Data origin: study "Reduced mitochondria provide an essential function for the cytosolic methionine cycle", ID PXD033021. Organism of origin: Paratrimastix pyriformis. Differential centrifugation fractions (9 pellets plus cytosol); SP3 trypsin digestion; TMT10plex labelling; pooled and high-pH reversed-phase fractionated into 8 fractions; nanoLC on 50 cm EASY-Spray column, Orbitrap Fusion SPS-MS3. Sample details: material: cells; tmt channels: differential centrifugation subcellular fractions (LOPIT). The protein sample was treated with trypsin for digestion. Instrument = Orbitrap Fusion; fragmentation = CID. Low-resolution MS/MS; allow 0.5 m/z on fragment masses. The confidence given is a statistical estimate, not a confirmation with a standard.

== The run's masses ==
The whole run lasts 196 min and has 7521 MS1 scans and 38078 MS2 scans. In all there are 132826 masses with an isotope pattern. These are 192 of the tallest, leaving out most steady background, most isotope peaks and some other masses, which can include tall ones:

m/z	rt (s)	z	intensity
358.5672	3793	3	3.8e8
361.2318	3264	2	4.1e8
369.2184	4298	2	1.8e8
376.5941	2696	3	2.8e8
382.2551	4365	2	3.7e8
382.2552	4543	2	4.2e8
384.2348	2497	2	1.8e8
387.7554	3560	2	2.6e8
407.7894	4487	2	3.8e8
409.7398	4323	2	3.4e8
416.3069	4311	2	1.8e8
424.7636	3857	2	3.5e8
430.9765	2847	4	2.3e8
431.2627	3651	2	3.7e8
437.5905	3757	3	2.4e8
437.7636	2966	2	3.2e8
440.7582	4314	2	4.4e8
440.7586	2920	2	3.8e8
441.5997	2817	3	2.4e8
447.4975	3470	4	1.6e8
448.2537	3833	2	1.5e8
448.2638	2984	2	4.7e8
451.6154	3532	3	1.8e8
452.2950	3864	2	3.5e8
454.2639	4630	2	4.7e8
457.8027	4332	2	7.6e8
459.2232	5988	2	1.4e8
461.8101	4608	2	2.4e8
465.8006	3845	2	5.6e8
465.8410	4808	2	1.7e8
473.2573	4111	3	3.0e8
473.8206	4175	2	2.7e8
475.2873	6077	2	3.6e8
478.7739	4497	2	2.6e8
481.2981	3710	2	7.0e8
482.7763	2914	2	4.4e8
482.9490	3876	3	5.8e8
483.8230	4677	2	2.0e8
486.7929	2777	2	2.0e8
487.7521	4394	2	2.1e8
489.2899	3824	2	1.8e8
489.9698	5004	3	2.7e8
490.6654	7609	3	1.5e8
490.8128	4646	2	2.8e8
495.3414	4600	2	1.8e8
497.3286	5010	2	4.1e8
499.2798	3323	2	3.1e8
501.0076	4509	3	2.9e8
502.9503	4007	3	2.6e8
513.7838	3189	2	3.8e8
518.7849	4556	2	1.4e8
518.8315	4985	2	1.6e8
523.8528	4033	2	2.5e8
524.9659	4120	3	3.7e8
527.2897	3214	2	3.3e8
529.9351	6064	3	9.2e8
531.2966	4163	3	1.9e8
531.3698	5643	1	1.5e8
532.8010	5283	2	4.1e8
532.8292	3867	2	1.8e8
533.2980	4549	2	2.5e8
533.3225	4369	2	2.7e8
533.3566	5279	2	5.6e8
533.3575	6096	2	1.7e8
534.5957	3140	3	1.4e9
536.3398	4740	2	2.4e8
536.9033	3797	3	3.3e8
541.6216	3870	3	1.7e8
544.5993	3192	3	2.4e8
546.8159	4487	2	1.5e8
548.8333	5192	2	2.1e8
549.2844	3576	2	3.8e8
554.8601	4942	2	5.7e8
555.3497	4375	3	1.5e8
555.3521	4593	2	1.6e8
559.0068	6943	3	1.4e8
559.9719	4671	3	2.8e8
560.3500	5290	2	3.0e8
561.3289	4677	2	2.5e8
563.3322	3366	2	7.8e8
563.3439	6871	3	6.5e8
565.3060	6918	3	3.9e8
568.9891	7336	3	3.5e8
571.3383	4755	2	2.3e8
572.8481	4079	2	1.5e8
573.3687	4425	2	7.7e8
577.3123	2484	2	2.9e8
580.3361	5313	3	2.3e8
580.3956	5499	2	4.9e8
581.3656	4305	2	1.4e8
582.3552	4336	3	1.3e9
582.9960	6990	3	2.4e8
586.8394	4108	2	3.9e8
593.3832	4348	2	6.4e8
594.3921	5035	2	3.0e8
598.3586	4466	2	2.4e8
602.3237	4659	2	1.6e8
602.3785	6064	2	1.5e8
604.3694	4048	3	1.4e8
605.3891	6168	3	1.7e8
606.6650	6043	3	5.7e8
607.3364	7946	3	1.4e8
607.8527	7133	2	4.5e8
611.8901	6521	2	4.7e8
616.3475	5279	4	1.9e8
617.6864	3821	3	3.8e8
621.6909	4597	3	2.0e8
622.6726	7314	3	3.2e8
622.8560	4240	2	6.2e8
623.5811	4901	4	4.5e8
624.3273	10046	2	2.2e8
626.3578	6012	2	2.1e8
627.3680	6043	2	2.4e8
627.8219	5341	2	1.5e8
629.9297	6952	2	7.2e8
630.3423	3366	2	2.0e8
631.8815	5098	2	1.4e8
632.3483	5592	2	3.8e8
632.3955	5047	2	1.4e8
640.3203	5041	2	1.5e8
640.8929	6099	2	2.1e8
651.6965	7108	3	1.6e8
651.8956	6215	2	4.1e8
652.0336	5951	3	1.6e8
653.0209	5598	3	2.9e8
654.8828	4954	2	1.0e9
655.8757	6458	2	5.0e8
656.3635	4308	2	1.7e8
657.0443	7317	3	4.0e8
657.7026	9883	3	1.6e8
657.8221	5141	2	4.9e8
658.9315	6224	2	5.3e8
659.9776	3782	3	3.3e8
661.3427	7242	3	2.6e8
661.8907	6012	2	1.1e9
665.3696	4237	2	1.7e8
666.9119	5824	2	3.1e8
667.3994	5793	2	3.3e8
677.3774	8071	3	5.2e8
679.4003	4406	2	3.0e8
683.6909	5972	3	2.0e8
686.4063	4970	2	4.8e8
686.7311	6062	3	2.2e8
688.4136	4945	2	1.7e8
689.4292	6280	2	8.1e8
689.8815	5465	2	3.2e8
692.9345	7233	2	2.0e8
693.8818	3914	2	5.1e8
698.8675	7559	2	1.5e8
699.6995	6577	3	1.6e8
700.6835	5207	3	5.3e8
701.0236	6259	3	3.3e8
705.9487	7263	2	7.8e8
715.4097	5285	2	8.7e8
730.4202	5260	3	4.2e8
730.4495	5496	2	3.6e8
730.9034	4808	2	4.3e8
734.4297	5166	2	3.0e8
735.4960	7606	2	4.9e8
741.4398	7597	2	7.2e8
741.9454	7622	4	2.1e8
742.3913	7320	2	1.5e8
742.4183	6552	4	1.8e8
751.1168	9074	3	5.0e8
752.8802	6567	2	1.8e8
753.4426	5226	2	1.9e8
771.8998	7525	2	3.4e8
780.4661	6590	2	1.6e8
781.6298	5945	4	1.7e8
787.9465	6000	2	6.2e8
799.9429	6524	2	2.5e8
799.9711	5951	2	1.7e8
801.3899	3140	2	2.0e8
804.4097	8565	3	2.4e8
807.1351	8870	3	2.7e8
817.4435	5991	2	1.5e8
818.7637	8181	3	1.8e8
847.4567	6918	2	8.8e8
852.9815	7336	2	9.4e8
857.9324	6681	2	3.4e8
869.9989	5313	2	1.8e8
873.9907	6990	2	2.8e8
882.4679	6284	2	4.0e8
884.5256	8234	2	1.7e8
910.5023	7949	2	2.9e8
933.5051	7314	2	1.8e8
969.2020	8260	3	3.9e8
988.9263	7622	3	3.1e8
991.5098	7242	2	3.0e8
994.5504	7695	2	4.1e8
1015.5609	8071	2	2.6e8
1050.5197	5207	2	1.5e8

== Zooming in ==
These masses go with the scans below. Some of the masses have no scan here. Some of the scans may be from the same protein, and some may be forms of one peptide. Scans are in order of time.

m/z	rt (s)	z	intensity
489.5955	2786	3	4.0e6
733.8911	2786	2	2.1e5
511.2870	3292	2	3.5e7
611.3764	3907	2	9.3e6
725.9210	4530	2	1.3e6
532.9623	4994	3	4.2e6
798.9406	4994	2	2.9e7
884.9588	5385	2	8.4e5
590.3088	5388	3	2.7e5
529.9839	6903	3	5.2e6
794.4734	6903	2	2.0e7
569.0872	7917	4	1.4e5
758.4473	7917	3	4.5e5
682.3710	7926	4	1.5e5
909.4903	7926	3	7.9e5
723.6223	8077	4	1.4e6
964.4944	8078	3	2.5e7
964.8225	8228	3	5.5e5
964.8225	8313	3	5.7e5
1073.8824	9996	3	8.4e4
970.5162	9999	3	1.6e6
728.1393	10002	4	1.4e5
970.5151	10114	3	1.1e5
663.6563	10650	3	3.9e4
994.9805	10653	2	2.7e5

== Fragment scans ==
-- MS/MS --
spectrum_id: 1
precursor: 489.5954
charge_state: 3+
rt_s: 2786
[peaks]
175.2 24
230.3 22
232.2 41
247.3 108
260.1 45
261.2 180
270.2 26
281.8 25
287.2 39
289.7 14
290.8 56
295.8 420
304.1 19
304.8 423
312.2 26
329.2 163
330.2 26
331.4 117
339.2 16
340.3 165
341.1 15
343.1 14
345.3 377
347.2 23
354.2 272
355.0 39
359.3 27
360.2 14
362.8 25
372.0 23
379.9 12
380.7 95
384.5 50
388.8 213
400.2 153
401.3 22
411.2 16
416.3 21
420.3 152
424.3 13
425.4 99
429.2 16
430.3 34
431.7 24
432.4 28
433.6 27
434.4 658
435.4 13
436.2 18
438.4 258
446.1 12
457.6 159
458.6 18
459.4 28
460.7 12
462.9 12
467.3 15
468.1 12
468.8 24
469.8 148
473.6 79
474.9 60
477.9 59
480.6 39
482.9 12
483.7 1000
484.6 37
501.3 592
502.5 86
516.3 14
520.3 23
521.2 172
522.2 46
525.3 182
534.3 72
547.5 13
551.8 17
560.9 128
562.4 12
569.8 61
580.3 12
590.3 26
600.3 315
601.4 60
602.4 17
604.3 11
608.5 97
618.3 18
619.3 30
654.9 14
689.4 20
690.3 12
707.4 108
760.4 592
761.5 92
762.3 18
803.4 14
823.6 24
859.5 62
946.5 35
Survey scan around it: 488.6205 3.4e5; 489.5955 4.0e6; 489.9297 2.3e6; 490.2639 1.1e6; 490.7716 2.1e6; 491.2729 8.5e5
Shortlist:
- (tmt)-GPHSVC(cam)VTAPGR (prob. 99%)
Source protein: Nodal modulator 3 (PAPYR_3891, A0ABQ8UQM5)
Marked peaks: 175.2: y1, 232.2: y2, 261.2: b3^2, 287.2: b1, 304.8: b4^2, 329.2: y3, 354.2: b5^2, 380.7: y7^2, 400.2: y4, 401.3: y4 13C, 425.4: b6-H2O^2, 430.3: y8^2, 434.4: b6^2, 501.3: y5, 502.5: y5 13C, 521.2: b3, 522.2: b3 13C, 525.3: b8-H2O^2, 534.3: b8^2, 560.9: b9-H2O^2, 569.8: b9^2, 590.3: b4-H2O, 600.3: y6, 601.4: y6 13C, 689.4: b5-H2O, 707.4: b5, 760.4: y7, 761.5: y7 13C, 859.5: y8, 946.5: y9

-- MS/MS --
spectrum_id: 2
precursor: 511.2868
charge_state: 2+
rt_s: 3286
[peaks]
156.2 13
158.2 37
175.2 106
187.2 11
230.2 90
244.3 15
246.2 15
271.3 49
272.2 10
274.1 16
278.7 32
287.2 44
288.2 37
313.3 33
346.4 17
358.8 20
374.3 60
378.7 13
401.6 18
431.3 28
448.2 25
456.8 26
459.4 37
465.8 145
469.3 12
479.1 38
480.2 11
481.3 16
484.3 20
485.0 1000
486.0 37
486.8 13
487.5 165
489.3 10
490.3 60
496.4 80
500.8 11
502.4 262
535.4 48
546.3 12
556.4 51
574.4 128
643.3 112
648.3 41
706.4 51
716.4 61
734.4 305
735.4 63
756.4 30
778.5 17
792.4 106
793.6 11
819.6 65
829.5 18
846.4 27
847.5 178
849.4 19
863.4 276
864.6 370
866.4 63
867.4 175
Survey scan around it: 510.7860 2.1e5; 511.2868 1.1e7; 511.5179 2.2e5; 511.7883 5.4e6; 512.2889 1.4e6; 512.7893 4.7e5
Shortlist:
- (tmt)-GSISC(cam)LR (prob. 95%)
Source protein: Nodal modulator 3 (PAPYR_3891, A0ABQ8UQM5)
Marked peaks: 158.2: y1-NH3, 175.2: y1, 271.3: y2-NH3, 287.2: b1, 288.2: y2, 374.3: b2, 431.3: y3-NH3, 448.2: y3, 459.4: a3, 487.5: b3, 502.4: precursor-H2O^2, 535.4: y4, 556.4: b4-H2O, 574.4: b4, 648.3: y5, 706.4: a5, 716.4: b5-H2O, 734.4: b5, 819.6: a6, 847.5: b6

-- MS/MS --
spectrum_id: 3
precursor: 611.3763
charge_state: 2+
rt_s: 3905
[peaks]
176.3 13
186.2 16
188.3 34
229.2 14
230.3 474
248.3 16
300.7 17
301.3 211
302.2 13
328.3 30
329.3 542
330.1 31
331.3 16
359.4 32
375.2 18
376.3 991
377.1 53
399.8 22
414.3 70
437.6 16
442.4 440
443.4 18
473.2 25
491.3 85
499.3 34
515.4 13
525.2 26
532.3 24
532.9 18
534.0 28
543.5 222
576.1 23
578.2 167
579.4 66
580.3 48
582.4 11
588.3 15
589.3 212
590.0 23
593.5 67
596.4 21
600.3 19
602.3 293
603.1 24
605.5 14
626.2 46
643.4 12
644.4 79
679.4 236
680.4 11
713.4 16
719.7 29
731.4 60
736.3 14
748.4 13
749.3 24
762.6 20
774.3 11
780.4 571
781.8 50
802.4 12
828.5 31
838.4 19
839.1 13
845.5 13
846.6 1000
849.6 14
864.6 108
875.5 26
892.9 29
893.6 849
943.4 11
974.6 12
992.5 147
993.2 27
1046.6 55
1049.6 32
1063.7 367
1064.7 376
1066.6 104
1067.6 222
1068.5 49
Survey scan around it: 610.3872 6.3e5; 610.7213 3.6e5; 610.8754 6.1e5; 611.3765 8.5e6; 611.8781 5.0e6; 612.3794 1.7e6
Shortlist:
- (tmt)-VITTSDK(tmt) (prob. 99%)
Source protein: Nodal modulator 3 (PAPYR_3891, A0ABQ8UQM5)
Marked peaks: 301.3: a1, 329.3: b1, 376.3: y1, 377.1: y1 13C, 414.3: a2, 442.4: b2, 443.4: b2 13C, 491.3: y2, 543.5: b3, 578.2: y3, 579.4: y3 13C, 602.3: precursor-H2O^2, 644.4: b4, 679.4: y4, 680.4: y4 13C, 731.4: b5, 780.4: y5, 828.5: b6-H2O, 846.6: b6, 875.5: y6-H2O, 893.6: y6

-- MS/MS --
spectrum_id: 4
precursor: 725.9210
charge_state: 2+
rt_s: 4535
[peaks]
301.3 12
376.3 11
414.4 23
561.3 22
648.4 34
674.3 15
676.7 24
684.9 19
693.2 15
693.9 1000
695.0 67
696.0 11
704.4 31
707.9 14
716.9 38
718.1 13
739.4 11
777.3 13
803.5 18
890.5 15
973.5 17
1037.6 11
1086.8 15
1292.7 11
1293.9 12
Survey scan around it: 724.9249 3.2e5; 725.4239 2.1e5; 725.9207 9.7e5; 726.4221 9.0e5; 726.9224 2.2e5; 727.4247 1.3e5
Shortlist:
- (tmt)-AIM(ox)LESGQK(tmt) (prob. 90%)
Source protein: Nodal modulator 3 (PAPYR_3891, A0ABQ8UQM5)
Marked peaks: 414.4: b2, 648.4: y4, 716.9: precursor-H2O^2, 803.5: b5

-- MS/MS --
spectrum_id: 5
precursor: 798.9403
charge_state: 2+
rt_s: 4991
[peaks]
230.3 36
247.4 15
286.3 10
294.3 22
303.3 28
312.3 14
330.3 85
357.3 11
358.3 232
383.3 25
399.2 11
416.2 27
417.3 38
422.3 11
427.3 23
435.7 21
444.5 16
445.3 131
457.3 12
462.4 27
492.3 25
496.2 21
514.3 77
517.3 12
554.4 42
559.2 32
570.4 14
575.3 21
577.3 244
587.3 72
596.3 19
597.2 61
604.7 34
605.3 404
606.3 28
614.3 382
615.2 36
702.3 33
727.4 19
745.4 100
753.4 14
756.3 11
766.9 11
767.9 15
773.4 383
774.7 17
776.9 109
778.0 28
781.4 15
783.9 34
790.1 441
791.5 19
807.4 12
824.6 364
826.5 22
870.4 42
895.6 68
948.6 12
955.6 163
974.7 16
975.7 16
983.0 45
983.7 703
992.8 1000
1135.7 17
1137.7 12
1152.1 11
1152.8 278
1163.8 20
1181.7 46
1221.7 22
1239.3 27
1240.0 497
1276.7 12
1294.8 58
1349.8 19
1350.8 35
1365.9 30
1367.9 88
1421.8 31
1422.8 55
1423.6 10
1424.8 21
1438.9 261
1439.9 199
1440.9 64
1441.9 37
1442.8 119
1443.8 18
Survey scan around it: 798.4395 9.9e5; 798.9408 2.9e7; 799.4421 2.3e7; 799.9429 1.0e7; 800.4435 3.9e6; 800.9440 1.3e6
Shortlist:
- (tmt)-QSC(cam)PAPIPTIAGR (prob. 99%)
Source protein: Nodal modulator 3 (PAPYR_3891, A0ABQ8UQM5)
Marked peaks: 303.3: y3, 330.3: a1, 358.3: b1, 416.2: y4, 417.3: a2, 427.3: b2-H2O, 445.3: b2, 577.3: a3, 587.3: b3-H2O, 605.3: b3, 606.3: b3 13C, 614.3: y6, 615.2: y6 13C, 702.3: b4, 745.4: a5, 773.4: b5, 790.1: precursor-H2O^2, 824.6: y8, 870.4: b6, 895.6: y9, 955.6: a7, 983.7: b7, 992.8: y10, 1152.8: y11, 1181.7: b9, 1221.7: y12-H2O, 1240.0: y12, 1294.8: b10, 1365.9: b11, 1422.8: b12

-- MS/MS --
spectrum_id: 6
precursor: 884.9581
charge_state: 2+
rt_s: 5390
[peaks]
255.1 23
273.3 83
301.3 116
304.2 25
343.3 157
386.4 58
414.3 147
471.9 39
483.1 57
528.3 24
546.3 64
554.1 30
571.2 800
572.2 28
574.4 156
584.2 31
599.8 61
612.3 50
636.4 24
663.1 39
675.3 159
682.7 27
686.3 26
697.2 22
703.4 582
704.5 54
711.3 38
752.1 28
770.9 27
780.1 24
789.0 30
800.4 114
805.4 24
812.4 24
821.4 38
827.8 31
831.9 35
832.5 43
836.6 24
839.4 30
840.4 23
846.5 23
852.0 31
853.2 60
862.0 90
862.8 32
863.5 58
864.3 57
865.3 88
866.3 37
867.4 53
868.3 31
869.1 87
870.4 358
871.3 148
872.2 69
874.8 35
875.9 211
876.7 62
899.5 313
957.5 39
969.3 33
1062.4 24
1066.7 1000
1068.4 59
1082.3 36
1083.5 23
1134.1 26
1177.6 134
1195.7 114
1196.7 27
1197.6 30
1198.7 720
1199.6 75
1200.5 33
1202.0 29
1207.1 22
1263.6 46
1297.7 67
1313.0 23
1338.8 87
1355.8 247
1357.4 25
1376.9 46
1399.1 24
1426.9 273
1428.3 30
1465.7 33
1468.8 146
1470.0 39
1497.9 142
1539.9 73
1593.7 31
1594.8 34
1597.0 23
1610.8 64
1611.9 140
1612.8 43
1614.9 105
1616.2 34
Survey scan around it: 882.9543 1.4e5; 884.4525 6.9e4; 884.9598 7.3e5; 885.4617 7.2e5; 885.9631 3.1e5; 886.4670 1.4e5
Shortlist:
- (tmt)-ALC(cam)EPVPSDVEAPR (prob. 99%)
Source protein: Nodal modulator 3 (PAPYR_3891, A0ABQ8UQM5)
Marked peaks: 273.3: a1, 301.3: b1, 343.3: y3, 386.4: a2, 414.3: b2, 546.3: a3, 571.2: y5, 572.2: y5 13C, 574.4: b3, 675.3: a4, 703.4: b4, 704.5: b4 13C, 800.4: b5, 870.4: y8, 871.3: y8 13C, 875.9: precursor-H2O^2, 899.5: b6, 1066.7: y10, 1177.6: y11-H2O, 1195.7: y11, 1196.7: y11 13C, 1198.7: b9, 1199.6: b9 13C, 1297.7: b10, 1355.8: y12, 1426.9: b11, 1468.8: y13, 1470.0: y13 13C, 1497.9: b12, 1594.8: b13

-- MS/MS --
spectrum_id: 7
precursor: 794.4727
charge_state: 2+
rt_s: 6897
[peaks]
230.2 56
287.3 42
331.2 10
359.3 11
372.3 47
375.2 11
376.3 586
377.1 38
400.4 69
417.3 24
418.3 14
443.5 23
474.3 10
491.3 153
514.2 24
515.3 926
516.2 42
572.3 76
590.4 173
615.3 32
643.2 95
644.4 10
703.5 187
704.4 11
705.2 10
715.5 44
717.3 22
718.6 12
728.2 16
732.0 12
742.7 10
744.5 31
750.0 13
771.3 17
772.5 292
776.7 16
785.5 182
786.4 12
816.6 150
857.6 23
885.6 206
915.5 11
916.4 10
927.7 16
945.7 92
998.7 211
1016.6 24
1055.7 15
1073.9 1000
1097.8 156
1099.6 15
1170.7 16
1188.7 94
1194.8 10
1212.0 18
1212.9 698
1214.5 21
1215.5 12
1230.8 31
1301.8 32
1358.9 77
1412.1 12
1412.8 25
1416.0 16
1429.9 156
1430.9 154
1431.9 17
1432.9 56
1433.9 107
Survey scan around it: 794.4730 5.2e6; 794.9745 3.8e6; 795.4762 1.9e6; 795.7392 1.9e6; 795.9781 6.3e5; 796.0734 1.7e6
Shortlist:
- (tmt)-GLDGAEILVDK(tmt) (prob. 99%)
Source protein: Nodal modulator 3 (PAPYR_3891, A0ABQ8UQM5)
Marked peaks: 287.3: b1, 372.3: a2, 376.3: y1, 400.4: b2, 491.3: y2, 515.3: b3, 516.2: b3 13C, 572.3: b4, 590.4: y3, 615.3: a5, 643.2: b5, 644.4: b5 13C, 703.5: y4, 704.4: y4 13C, 744.5: a6, 772.5: b6, 785.5: precursor-H2O^2, 816.6: y5, 857.6: a7, 885.6: b7, 945.7: y6, 998.7: b8, 1016.6: y7, 1073.9: y8, 1097.8: b9, 1188.7: y9, 1212.9: b10, 1301.8: y10

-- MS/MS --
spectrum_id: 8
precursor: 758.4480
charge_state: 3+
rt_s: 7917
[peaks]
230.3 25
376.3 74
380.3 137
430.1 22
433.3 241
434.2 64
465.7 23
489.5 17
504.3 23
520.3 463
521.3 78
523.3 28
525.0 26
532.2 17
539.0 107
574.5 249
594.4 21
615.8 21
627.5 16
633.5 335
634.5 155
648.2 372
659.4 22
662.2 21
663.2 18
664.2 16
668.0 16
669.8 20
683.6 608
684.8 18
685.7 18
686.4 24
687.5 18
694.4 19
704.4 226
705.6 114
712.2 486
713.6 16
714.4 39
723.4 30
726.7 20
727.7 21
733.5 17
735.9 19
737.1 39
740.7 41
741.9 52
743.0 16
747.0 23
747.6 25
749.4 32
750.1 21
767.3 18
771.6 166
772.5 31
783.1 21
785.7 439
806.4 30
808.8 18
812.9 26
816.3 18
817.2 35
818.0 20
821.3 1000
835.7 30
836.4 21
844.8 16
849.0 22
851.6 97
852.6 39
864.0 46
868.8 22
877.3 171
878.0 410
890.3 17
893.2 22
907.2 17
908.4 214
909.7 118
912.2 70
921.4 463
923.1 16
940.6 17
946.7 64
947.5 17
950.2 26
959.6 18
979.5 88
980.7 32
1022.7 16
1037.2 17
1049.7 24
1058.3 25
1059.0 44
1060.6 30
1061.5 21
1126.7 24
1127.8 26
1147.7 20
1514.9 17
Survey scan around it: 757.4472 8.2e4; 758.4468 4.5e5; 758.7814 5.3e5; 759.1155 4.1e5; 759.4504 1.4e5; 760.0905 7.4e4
Shortlist:
- (tmt)-GK(tmt)DVAFAFAGFAISGK(tmt) (prob. 99%)
Source protein: Nodal modulator 3 (PAPYR_3891, A0ABQ8UQM5)
Marked peaks: 376.3: y1, 380.3: b3^2, 433.3: y2, 434.2: y2 13C, 520.3: y3, 521.3: y3 13C, 539.0: b6^2, 574.5: b7^2, 633.5: y4, 634.5: y4 13C, 648.2: b8^2, 683.6: b9^2, 686.4: y5-H2O, 704.4: y5, 705.6: y5 13C, 712.2: b10^2, 785.7: b11^2, 821.3: b12^2, 851.6: y6, 852.6: y6 13C, 877.3: b13^2, 908.4: y7, 921.4: b14^2, 979.5: y8, 980.7: y8 13C, 1126.7: y9, 1514.9: y13

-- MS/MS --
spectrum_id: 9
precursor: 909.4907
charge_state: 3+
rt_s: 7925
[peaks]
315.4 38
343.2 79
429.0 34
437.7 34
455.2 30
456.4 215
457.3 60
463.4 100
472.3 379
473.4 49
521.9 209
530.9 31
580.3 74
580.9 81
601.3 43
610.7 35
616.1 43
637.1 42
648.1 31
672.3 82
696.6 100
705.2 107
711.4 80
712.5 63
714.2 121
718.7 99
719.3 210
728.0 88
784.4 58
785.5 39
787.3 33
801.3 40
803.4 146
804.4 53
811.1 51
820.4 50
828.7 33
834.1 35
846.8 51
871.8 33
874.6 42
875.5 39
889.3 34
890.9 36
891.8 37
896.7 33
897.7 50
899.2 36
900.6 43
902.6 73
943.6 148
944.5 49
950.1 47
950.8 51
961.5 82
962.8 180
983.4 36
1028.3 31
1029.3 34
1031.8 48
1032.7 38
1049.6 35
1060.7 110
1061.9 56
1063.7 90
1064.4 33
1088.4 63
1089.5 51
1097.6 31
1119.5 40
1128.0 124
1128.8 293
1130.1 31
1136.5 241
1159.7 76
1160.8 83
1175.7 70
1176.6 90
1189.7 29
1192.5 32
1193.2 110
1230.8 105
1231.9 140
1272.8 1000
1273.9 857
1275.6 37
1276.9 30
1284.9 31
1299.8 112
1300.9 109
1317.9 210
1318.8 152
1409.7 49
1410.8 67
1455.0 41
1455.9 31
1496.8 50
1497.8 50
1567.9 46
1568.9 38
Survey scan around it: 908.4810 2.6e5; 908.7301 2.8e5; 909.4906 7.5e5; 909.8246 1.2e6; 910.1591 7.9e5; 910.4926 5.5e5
Shortlist:
- (tmt)-LLPGTYSVVASHPSWVMAEPSLR (prob. 99%)
Source protein: Nodal modulator 3 (PAPYR_3891, A0ABQ8UQM5)
Marked peaks: 315.4: a1, 456.4: b2, 457.3: b2 13C, 472.3: y4, 473.4: y4 13C, 601.3: y5, 637.1: y11^2, 672.3: y6, 696.6: y12-H2O^2, 705.2: y12^2, 711.4: b5, 728.0: b12^2, 784.4: y14^2, 803.4: y7, 804.4: y7 13C, 834.1: y15^2, 874.6: b6, 902.6: y8, 943.6: b7-H2O, 944.5: b7-H2O 13C, 961.5: b7, 962.8: b16^2, 1060.7: b8, 1063.7: b18^2, 1128.0: b19^2, 1136.5: y21^2, 1159.7: b9, 1175.7: y10, 1176.6: b20^2, 1230.8: b10, 1272.8: y11, 1273.9: y11 13C, 1299.8: b11-H2O, 1300.9: b11-H2O 13C, 1317.9: b11, 1318.8: b11 13C, 1409.7: y12, 1455.0: b12, 1455.9: b12 13C, 1496.8: y13, 1497.8: y13 13C, 1567.9: y14, 1568.9: y14 13C

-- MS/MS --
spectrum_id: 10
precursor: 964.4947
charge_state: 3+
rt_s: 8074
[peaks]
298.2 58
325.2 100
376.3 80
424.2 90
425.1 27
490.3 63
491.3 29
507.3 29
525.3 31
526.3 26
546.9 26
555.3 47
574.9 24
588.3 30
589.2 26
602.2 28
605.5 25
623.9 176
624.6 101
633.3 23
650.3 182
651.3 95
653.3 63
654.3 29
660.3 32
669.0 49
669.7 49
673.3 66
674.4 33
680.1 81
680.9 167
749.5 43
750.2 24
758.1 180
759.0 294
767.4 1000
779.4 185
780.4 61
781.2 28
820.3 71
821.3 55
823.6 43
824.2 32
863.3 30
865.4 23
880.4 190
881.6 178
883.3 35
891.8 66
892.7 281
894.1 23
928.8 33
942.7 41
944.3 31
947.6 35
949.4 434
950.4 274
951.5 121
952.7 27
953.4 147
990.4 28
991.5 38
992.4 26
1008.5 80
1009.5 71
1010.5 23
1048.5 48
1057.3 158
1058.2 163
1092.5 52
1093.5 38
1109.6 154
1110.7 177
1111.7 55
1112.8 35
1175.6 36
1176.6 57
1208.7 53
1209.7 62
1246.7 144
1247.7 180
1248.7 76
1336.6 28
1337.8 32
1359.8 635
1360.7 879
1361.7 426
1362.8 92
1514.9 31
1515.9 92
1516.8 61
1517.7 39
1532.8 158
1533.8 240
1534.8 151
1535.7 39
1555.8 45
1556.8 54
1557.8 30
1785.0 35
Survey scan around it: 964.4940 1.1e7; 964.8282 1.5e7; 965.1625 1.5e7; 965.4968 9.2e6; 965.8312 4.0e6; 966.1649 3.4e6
Shortlist:
- (tmt)-EGWAFEPEAIPVQVTQTEC(cam)NK(tmt) (prob. 99%)
Source protein: Nodal modulator 3 (PAPYR_3891, A0ABQ8UQM5)
Marked peaks: 376.3: y1, 490.3: y2, 555.3: y7^2, 623.9: b9^2, 633.3: y3-NH3, 650.3: y3, 651.3: y3 13C, 669.0: y9^2, 680.1: b10^2, 758.1: y11-H2O^2, 779.4: y4, 780.4: y4 13C, 823.6: y12^2, 880.4: y5, 949.4: b6, 950.4: b6 13C, 991.5: y6-NH3, 992.4: y6-NH3 13C, 1008.5: y6, 1057.3: b17^2, 1092.5: y7-NH3, 1093.5: y7-NH3 13C, 1109.6: y7, 1175.6: b8, 1208.7: y8, 1246.7: b9, 1359.8: b10, 1532.8: y11, 1555.8: b12, 1556.8: b12 13C

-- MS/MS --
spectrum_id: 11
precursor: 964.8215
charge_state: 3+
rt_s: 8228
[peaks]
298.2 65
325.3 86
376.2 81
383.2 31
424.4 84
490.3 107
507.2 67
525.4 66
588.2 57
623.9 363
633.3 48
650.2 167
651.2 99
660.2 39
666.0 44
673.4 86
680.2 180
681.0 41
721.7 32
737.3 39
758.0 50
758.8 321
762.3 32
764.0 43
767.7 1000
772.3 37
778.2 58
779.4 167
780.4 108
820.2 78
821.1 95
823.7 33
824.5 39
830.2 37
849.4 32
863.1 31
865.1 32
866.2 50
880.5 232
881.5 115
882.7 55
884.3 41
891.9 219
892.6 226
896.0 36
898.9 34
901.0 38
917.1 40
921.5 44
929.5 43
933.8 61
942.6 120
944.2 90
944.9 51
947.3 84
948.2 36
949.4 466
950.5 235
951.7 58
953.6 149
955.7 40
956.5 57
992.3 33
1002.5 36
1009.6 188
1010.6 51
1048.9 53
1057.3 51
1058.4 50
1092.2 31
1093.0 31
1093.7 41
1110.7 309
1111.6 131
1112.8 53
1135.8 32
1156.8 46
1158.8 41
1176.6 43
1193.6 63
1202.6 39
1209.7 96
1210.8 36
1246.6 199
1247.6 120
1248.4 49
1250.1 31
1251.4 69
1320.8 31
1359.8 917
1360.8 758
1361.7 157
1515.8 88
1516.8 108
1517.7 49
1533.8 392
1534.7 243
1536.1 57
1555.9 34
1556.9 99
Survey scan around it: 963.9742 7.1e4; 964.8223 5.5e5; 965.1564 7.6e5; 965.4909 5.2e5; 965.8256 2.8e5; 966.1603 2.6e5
Against scan 10, the neutral mass is about 0.98 Da heavier. Shared peaks include that scan's b10, b10^2, b12, y1, y2, y3, y4 and y5.
Shortlist:
- (tmt)-EGWAFEPEAIPVQVTQ(deam)TEC(cam)NK(tmt) (prob. 95%)
Source protein: Nodal modulator 3 (PAPYR_3891, A0ABQ8UQM5)
Marked peaks: 376.2: y1, 490.3: y2, 623.9: b9^2, 633.3: y3-NH3, 650.2: y3, 673.4: b4, 680.2: b10^2, 767.7: y11^2, 779.4: y4, 780.4: y4 13C, 880.5: y5, 881.5: y5 13C, 891.9: b14^2, 942.6: b15^2, 949.4: b6, 950.5: b6 13C, 1009.6: y6, 1010.6: y6 13C, 1110.7: y7 or y17^2, 1209.7: y8, 1210.8: y8 13C, 1246.6: b9, 1247.6: b9 13C, 1359.8: b10, 1360.8: b10 13C, 1516.8: y11-NH3, 1517.7: y11-NH3 13C, 1533.8: y11, 1534.7: y11 13C, 1555.9: b12

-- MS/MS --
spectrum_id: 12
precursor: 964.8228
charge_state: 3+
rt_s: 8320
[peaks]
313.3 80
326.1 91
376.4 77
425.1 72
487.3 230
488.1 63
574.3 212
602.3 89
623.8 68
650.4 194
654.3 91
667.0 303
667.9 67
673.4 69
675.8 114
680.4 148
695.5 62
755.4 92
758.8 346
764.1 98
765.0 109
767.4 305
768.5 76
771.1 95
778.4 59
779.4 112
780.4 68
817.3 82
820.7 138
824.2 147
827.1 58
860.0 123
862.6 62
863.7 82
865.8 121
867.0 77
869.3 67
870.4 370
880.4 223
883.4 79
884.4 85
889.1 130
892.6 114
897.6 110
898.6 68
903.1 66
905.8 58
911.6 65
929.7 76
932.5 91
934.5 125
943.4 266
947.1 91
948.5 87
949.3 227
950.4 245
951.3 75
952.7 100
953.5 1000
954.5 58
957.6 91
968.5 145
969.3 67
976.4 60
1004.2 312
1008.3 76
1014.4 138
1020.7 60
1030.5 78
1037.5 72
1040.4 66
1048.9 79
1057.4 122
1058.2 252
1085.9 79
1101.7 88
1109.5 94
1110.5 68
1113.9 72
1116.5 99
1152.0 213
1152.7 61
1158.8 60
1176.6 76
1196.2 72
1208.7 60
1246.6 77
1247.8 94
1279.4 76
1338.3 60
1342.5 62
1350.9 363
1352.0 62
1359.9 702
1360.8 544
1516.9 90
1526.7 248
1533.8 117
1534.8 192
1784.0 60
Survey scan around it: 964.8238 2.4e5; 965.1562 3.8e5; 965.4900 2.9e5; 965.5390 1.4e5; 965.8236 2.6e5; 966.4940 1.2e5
Same precursor as scan 11, but 2 min later. A modification may sit on another residue here, which would move the fragments between the two sites. The peaks in common include scan 11's b10, b10^2, y1, y3, y4, y5, y11 and y11^2.
Shortlist:
- (tmt)-EGWAFEPEAIPVQ(deam)VTQTEC(cam)NK(tmt) (prob. 98%)
Source protein: Nodal modulator 3 (PAPYR_3891, A0ABQ8UQM5)
Marked peaks: 376.4: y1, 574.3: a3, 602.3: b3, 650.4: y3, 673.4: b4, 680.4: b10^2, 767.4: y11^2, 778.4: b12^2, 779.4: y4, 780.4: y4 13C, 824.2: y12^2, 862.6: y5-H2O, 880.4: y5, 892.6: b14^2, 943.4: b15^2, 949.3: b6, 1057.4: b17^2, 1101.7: y17-H2O^2, 1109.5: y7, 1110.5: y7 13C, 1208.7: y8, 1246.6: b9, 1359.9: b10, 1360.8: b10 13C, 1533.8: y11, 1784.0: b14

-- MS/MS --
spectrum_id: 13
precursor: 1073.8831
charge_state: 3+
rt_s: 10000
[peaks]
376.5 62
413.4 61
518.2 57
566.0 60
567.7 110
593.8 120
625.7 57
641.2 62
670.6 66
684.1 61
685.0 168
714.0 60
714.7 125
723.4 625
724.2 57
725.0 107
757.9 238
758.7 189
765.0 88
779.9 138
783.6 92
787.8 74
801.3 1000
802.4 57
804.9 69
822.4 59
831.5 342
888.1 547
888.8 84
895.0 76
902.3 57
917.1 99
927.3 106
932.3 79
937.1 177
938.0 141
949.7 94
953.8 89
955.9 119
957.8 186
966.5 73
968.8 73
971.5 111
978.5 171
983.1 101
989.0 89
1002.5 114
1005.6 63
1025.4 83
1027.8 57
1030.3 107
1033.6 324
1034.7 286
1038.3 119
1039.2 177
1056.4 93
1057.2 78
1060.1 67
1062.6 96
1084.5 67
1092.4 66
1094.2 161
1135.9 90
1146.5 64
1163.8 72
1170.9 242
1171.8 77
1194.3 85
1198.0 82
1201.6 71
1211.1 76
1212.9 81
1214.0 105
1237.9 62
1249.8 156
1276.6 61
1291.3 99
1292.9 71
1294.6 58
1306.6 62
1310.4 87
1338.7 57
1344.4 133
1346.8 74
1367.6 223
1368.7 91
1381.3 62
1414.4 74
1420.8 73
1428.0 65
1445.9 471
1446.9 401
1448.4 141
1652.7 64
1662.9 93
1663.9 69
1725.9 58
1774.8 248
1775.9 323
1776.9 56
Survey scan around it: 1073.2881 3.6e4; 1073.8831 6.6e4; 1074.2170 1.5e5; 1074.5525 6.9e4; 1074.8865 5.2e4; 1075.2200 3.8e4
Shortlist:
- (tmt)-ESVEC(cam)DPTGYFFLPVDTPGNYILK(tmt) (prob. 90%)
Source protein: Nodal modulator 3 (PAPYR_3891, A0ABQ8UQM5)
Marked peaks: 376.5: y1, 723.4: y11^2, 779.9: y12^2, 822.4: b12-H2O^2, 831.5: b12^2, 888.1: b13^2, 927.3: y14^2, 1033.6: y7, 1094.2: b17^2, 1170.9: b19^2, 1249.8: y9, 1367.6: b10, 1368.7: b10 13C, 1445.9: y11, 1446.9: y11 13C, 1774.8: b13, 1775.9: b13 13C

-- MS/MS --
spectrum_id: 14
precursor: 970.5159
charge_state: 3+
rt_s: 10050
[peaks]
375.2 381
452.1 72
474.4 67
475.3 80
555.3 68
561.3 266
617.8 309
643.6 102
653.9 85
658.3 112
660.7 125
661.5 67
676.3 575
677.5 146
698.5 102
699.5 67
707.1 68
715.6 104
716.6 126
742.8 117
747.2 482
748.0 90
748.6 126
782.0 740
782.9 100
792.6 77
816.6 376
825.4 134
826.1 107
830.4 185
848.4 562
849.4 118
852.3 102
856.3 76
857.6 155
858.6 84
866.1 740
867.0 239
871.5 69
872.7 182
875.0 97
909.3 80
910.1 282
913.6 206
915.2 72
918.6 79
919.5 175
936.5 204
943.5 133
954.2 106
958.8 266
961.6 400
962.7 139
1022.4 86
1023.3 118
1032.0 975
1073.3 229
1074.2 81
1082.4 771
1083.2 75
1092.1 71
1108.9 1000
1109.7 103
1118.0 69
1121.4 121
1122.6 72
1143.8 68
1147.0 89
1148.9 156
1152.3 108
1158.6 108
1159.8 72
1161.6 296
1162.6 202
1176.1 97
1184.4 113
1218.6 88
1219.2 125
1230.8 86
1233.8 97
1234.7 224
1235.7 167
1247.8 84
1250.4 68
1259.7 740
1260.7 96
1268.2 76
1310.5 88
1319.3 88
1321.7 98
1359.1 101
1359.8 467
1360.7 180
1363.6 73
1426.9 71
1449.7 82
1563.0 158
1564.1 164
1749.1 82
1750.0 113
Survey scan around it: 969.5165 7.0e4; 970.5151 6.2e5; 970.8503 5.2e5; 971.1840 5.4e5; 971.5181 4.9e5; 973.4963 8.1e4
Shortlist:
- (tmt)-FLAENDSDLSQISVSLLTADSVTVR (prob. 99%)
Source protein: Nodal modulator 3 (PAPYR_3891, A0ABQ8UQM5)
Marked peaks: 375.2: y3, 474.4: y4, 561.3: y5, 617.8: b9^2, 658.3: y6-H2O, 676.3: y6, 677.5: y6 13C, 747.2: y7, 782.0: b12^2, 816.6: b13-H2O^2, 825.4: b13^2, 830.4: y8-H2O, 848.4: y8, 849.4: y8 13C, 866.1: b14-H2O^2, 875.0: b14^2, 918.6: b15^2, 919.5: b6, 943.5: y9-H2O or y18-H2O^2, 961.6: y9, 962.7: y9 13C, 1032.0: b17^2, 1082.4: b18^2, 1121.4: b8, 1161.6: y11, 1162.6: y11 13C, 1218.6: b21^2, 1268.2: b22^2, 1321.7: b10, 1359.1: b24-H2O^2, 1449.7: b11

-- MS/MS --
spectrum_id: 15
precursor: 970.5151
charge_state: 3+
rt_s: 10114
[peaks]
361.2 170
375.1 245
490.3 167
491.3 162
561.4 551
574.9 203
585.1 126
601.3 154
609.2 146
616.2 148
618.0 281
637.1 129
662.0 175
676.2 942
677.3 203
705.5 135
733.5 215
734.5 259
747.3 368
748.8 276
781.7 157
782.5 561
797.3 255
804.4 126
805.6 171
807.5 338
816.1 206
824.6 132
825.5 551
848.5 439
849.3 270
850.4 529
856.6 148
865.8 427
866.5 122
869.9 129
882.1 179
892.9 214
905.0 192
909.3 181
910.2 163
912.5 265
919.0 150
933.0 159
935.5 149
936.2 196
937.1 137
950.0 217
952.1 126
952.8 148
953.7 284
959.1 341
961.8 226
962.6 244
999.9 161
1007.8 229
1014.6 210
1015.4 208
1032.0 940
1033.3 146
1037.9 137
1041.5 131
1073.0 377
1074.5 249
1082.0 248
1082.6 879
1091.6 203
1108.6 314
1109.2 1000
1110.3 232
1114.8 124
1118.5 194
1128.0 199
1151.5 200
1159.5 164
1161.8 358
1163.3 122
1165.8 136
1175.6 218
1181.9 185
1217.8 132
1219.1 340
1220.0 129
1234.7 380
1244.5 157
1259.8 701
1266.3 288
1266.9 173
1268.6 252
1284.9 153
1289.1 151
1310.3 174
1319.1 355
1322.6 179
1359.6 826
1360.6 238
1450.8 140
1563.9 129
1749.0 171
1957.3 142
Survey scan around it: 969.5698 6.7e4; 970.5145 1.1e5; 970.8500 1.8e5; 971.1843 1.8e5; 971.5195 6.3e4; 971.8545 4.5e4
The same precursor as scan 14. Shared peaks include scan 14's b21^2, b22^2, y3, y6, y7, y8, y9 and y11.
Shortlist:
- (tmt)-FLAENDSDLSQISVSLLTADSVTVR (prob. 99%)
Source protein: Nodal modulator 3 (PAPYR_3891, A0ABQ8UQM5)
Marked peaks: 375.1: y3, 490.3: b2, 561.4: y5 or b3, 676.2: y6, 677.3: y6 13C, 747.3: y7, 804.4: b5, 825.5: b13^2, 848.5: y8, 849.3: y8 13C, 952.8: y18^2, 961.8: y9, 1032.0: b17^2, 1073.0: b18-H2O^2, 1074.5: y10, 1108.6: b19-H2O^2, 1161.8: y11, 1217.8: b9-NH3, 1219.1: b21^2, 1234.7: b9, 1268.6: b22^2, 1319.1: b23^2, 1359.6: b24-H2O^2, 1749.0: b14

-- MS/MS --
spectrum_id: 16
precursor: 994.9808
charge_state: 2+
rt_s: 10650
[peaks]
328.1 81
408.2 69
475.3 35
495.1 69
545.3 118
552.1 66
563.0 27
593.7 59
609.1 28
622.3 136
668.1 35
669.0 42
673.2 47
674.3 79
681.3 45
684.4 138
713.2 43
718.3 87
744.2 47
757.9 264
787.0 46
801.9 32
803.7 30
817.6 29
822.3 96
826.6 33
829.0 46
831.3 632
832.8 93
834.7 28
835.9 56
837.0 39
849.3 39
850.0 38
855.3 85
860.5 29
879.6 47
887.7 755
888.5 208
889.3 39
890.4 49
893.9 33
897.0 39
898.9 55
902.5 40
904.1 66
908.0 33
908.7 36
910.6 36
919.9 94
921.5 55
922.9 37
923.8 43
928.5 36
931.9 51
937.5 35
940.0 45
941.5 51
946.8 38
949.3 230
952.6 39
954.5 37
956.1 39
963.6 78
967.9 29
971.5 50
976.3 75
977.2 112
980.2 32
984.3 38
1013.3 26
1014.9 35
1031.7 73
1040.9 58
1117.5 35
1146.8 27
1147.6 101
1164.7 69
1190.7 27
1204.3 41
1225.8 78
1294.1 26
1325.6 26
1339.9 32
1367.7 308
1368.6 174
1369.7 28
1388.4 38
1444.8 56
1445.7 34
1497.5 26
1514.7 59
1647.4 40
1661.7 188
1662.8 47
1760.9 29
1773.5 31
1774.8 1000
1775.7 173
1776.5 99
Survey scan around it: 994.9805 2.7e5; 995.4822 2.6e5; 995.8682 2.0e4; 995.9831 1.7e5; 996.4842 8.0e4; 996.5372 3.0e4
Shortlist:
- (tmt)-ESVEC(cam)DPTGYFFLPV (prob. 99%)
Source protein: Nodal modulator 3 (PAPYR_3891, A0ABQ8UQM5)
Marked peaks: 328.1: y3, 475.3: y4, 545.3: b3, 622.3: y5, 674.3: b4, 921.5: a6, 949.3: b6, 1147.6: b8, 1367.7: b10, 1368.6: b10 13C, 1514.7: b11, 1661.7: b12, 1662.8: b12 13C, 1774.8: b13, 1775.7: b13 13C

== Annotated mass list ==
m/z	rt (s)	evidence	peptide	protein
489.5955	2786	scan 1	(tmt)-GPHSVC(cam)VTAPGR	Nodal modulator 3 (A0ABQ8UQM5)
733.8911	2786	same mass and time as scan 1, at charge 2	(tmt)-GPHSVC(cam)VTAPGR	Nodal modulator 3 (A0ABQ8UQM5)
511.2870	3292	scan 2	(tmt)-GSISC(cam)LR	Nodal modulator 3 (A0ABQ8UQM5)
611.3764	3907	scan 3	(tmt)-VITTSDK(tmt)	Nodal modulator 3 (A0ABQ8UQM5)
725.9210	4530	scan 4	(tmt)-AIM(ox)LESGQK(tmt)	Nodal modulator 3 (A0ABQ8UQM5)
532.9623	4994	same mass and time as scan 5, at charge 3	(tmt)-QSC(cam)PAPIPTIAGR	Nodal modulator 3 (A0ABQ8UQM5)
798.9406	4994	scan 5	(tmt)-QSC(cam)PAPIPTIAGR	Nodal modulator 3 (A0ABQ8UQM5)
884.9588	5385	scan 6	(tmt)-ALC(cam)EPVPSDVEAPR	Nodal modulator 3 (A0ABQ8UQM5)
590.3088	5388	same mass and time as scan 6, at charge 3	(tmt)-ALC(cam)EPVPSDVEAPR	Nodal modulator 3 (A0ABQ8UQM5)
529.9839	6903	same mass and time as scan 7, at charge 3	(tmt)-GLDGAEILVDK(tmt)	Nodal modulator 3 (A0ABQ8UQM5)
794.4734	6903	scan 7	(tmt)-GLDGAEILVDK(tmt)	Nodal modulator 3 (A0ABQ8UQM5)
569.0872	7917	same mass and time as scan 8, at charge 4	(tmt)-GK(tmt)DVAFAFAGFAISGK(tmt)	Nodal modulator 3 (A0ABQ8UQM5)
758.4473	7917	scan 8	(tmt)-GK(tmt)DVAFAFAGFAISGK(tmt)	Nodal modulator 3 (A0ABQ8UQM5)
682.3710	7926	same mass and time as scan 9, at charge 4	(tmt)-LLPGTYSVVASHPSWVMAEPSLR	Nodal modulator 3 (A0ABQ8UQM5)
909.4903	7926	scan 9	(tmt)-LLPGTYSVVASHPSWVMAEPSLR	Nodal modulator 3 (A0ABQ8UQM5)
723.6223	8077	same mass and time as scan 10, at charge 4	(tmt)-EGWAFEPEAIPVQVTQTEC(cam)NK(tmt)	Nodal modulator 3 (A0ABQ8UQM5)
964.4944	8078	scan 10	(tmt)-EGWAFEPEAIPVQVTQTEC(cam)NK(tmt)	Nodal modulator 3 (A0ABQ8UQM5)
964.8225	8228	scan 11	(tmt)-EGWAFEPEAIPVQVTQ(deam)TEC(cam)NK(tmt)	Nodal modulator 3 (A0ABQ8UQM5)
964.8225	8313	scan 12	(tmt)-EGWAFEPEAIPVQ(deam)VTQTEC(cam)NK(tmt)	Nodal modulator 3 (A0ABQ8UQM5)
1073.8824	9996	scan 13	(tmt)-ESVEC(cam)DPTGYFFLPVDTPGNYILK(tmt)	Nodal modulator 3 (A0ABQ8UQM5)
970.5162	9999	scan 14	(tmt)-FLAENDSDLSQISVSLLTADSVTVR	Nodal modulator 3 (A0ABQ8UQM5)
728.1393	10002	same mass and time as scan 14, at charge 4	(tmt)-FLAENDSDLSQISVSLLTADSVTVR	Nodal modulator 3 (A0ABQ8UQM5)
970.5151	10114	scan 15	(tmt)-FLAENDSDLSQISVSLLTADSVTVR	Nodal modulator 3 (A0ABQ8UQM5)
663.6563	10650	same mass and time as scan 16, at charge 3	(tmt)-ESVEC(cam)DPTGYFFLPV	Nodal modulator 3 (A0ABQ8UQM5)
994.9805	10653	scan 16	(tmt)-ESVEC(cam)DPTGYFFLPV	Nodal modulator 3 (A0ABQ8UQM5)

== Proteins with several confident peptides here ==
- Scans 1, 2, 3, 4, 5, 6, 7, 8, 9, 10, 11, 12, 13, 14, 15 and 16: 13 peptides of Nodal modulator 3 (PAPYR_3891, A0ABQ8UQM5). These scans cover residues 44-92, 96-132, 173-195, 243-256, 332-342, 344-350, 413-421, 487-493, 594-605 and 739-751 of its 1213 residues.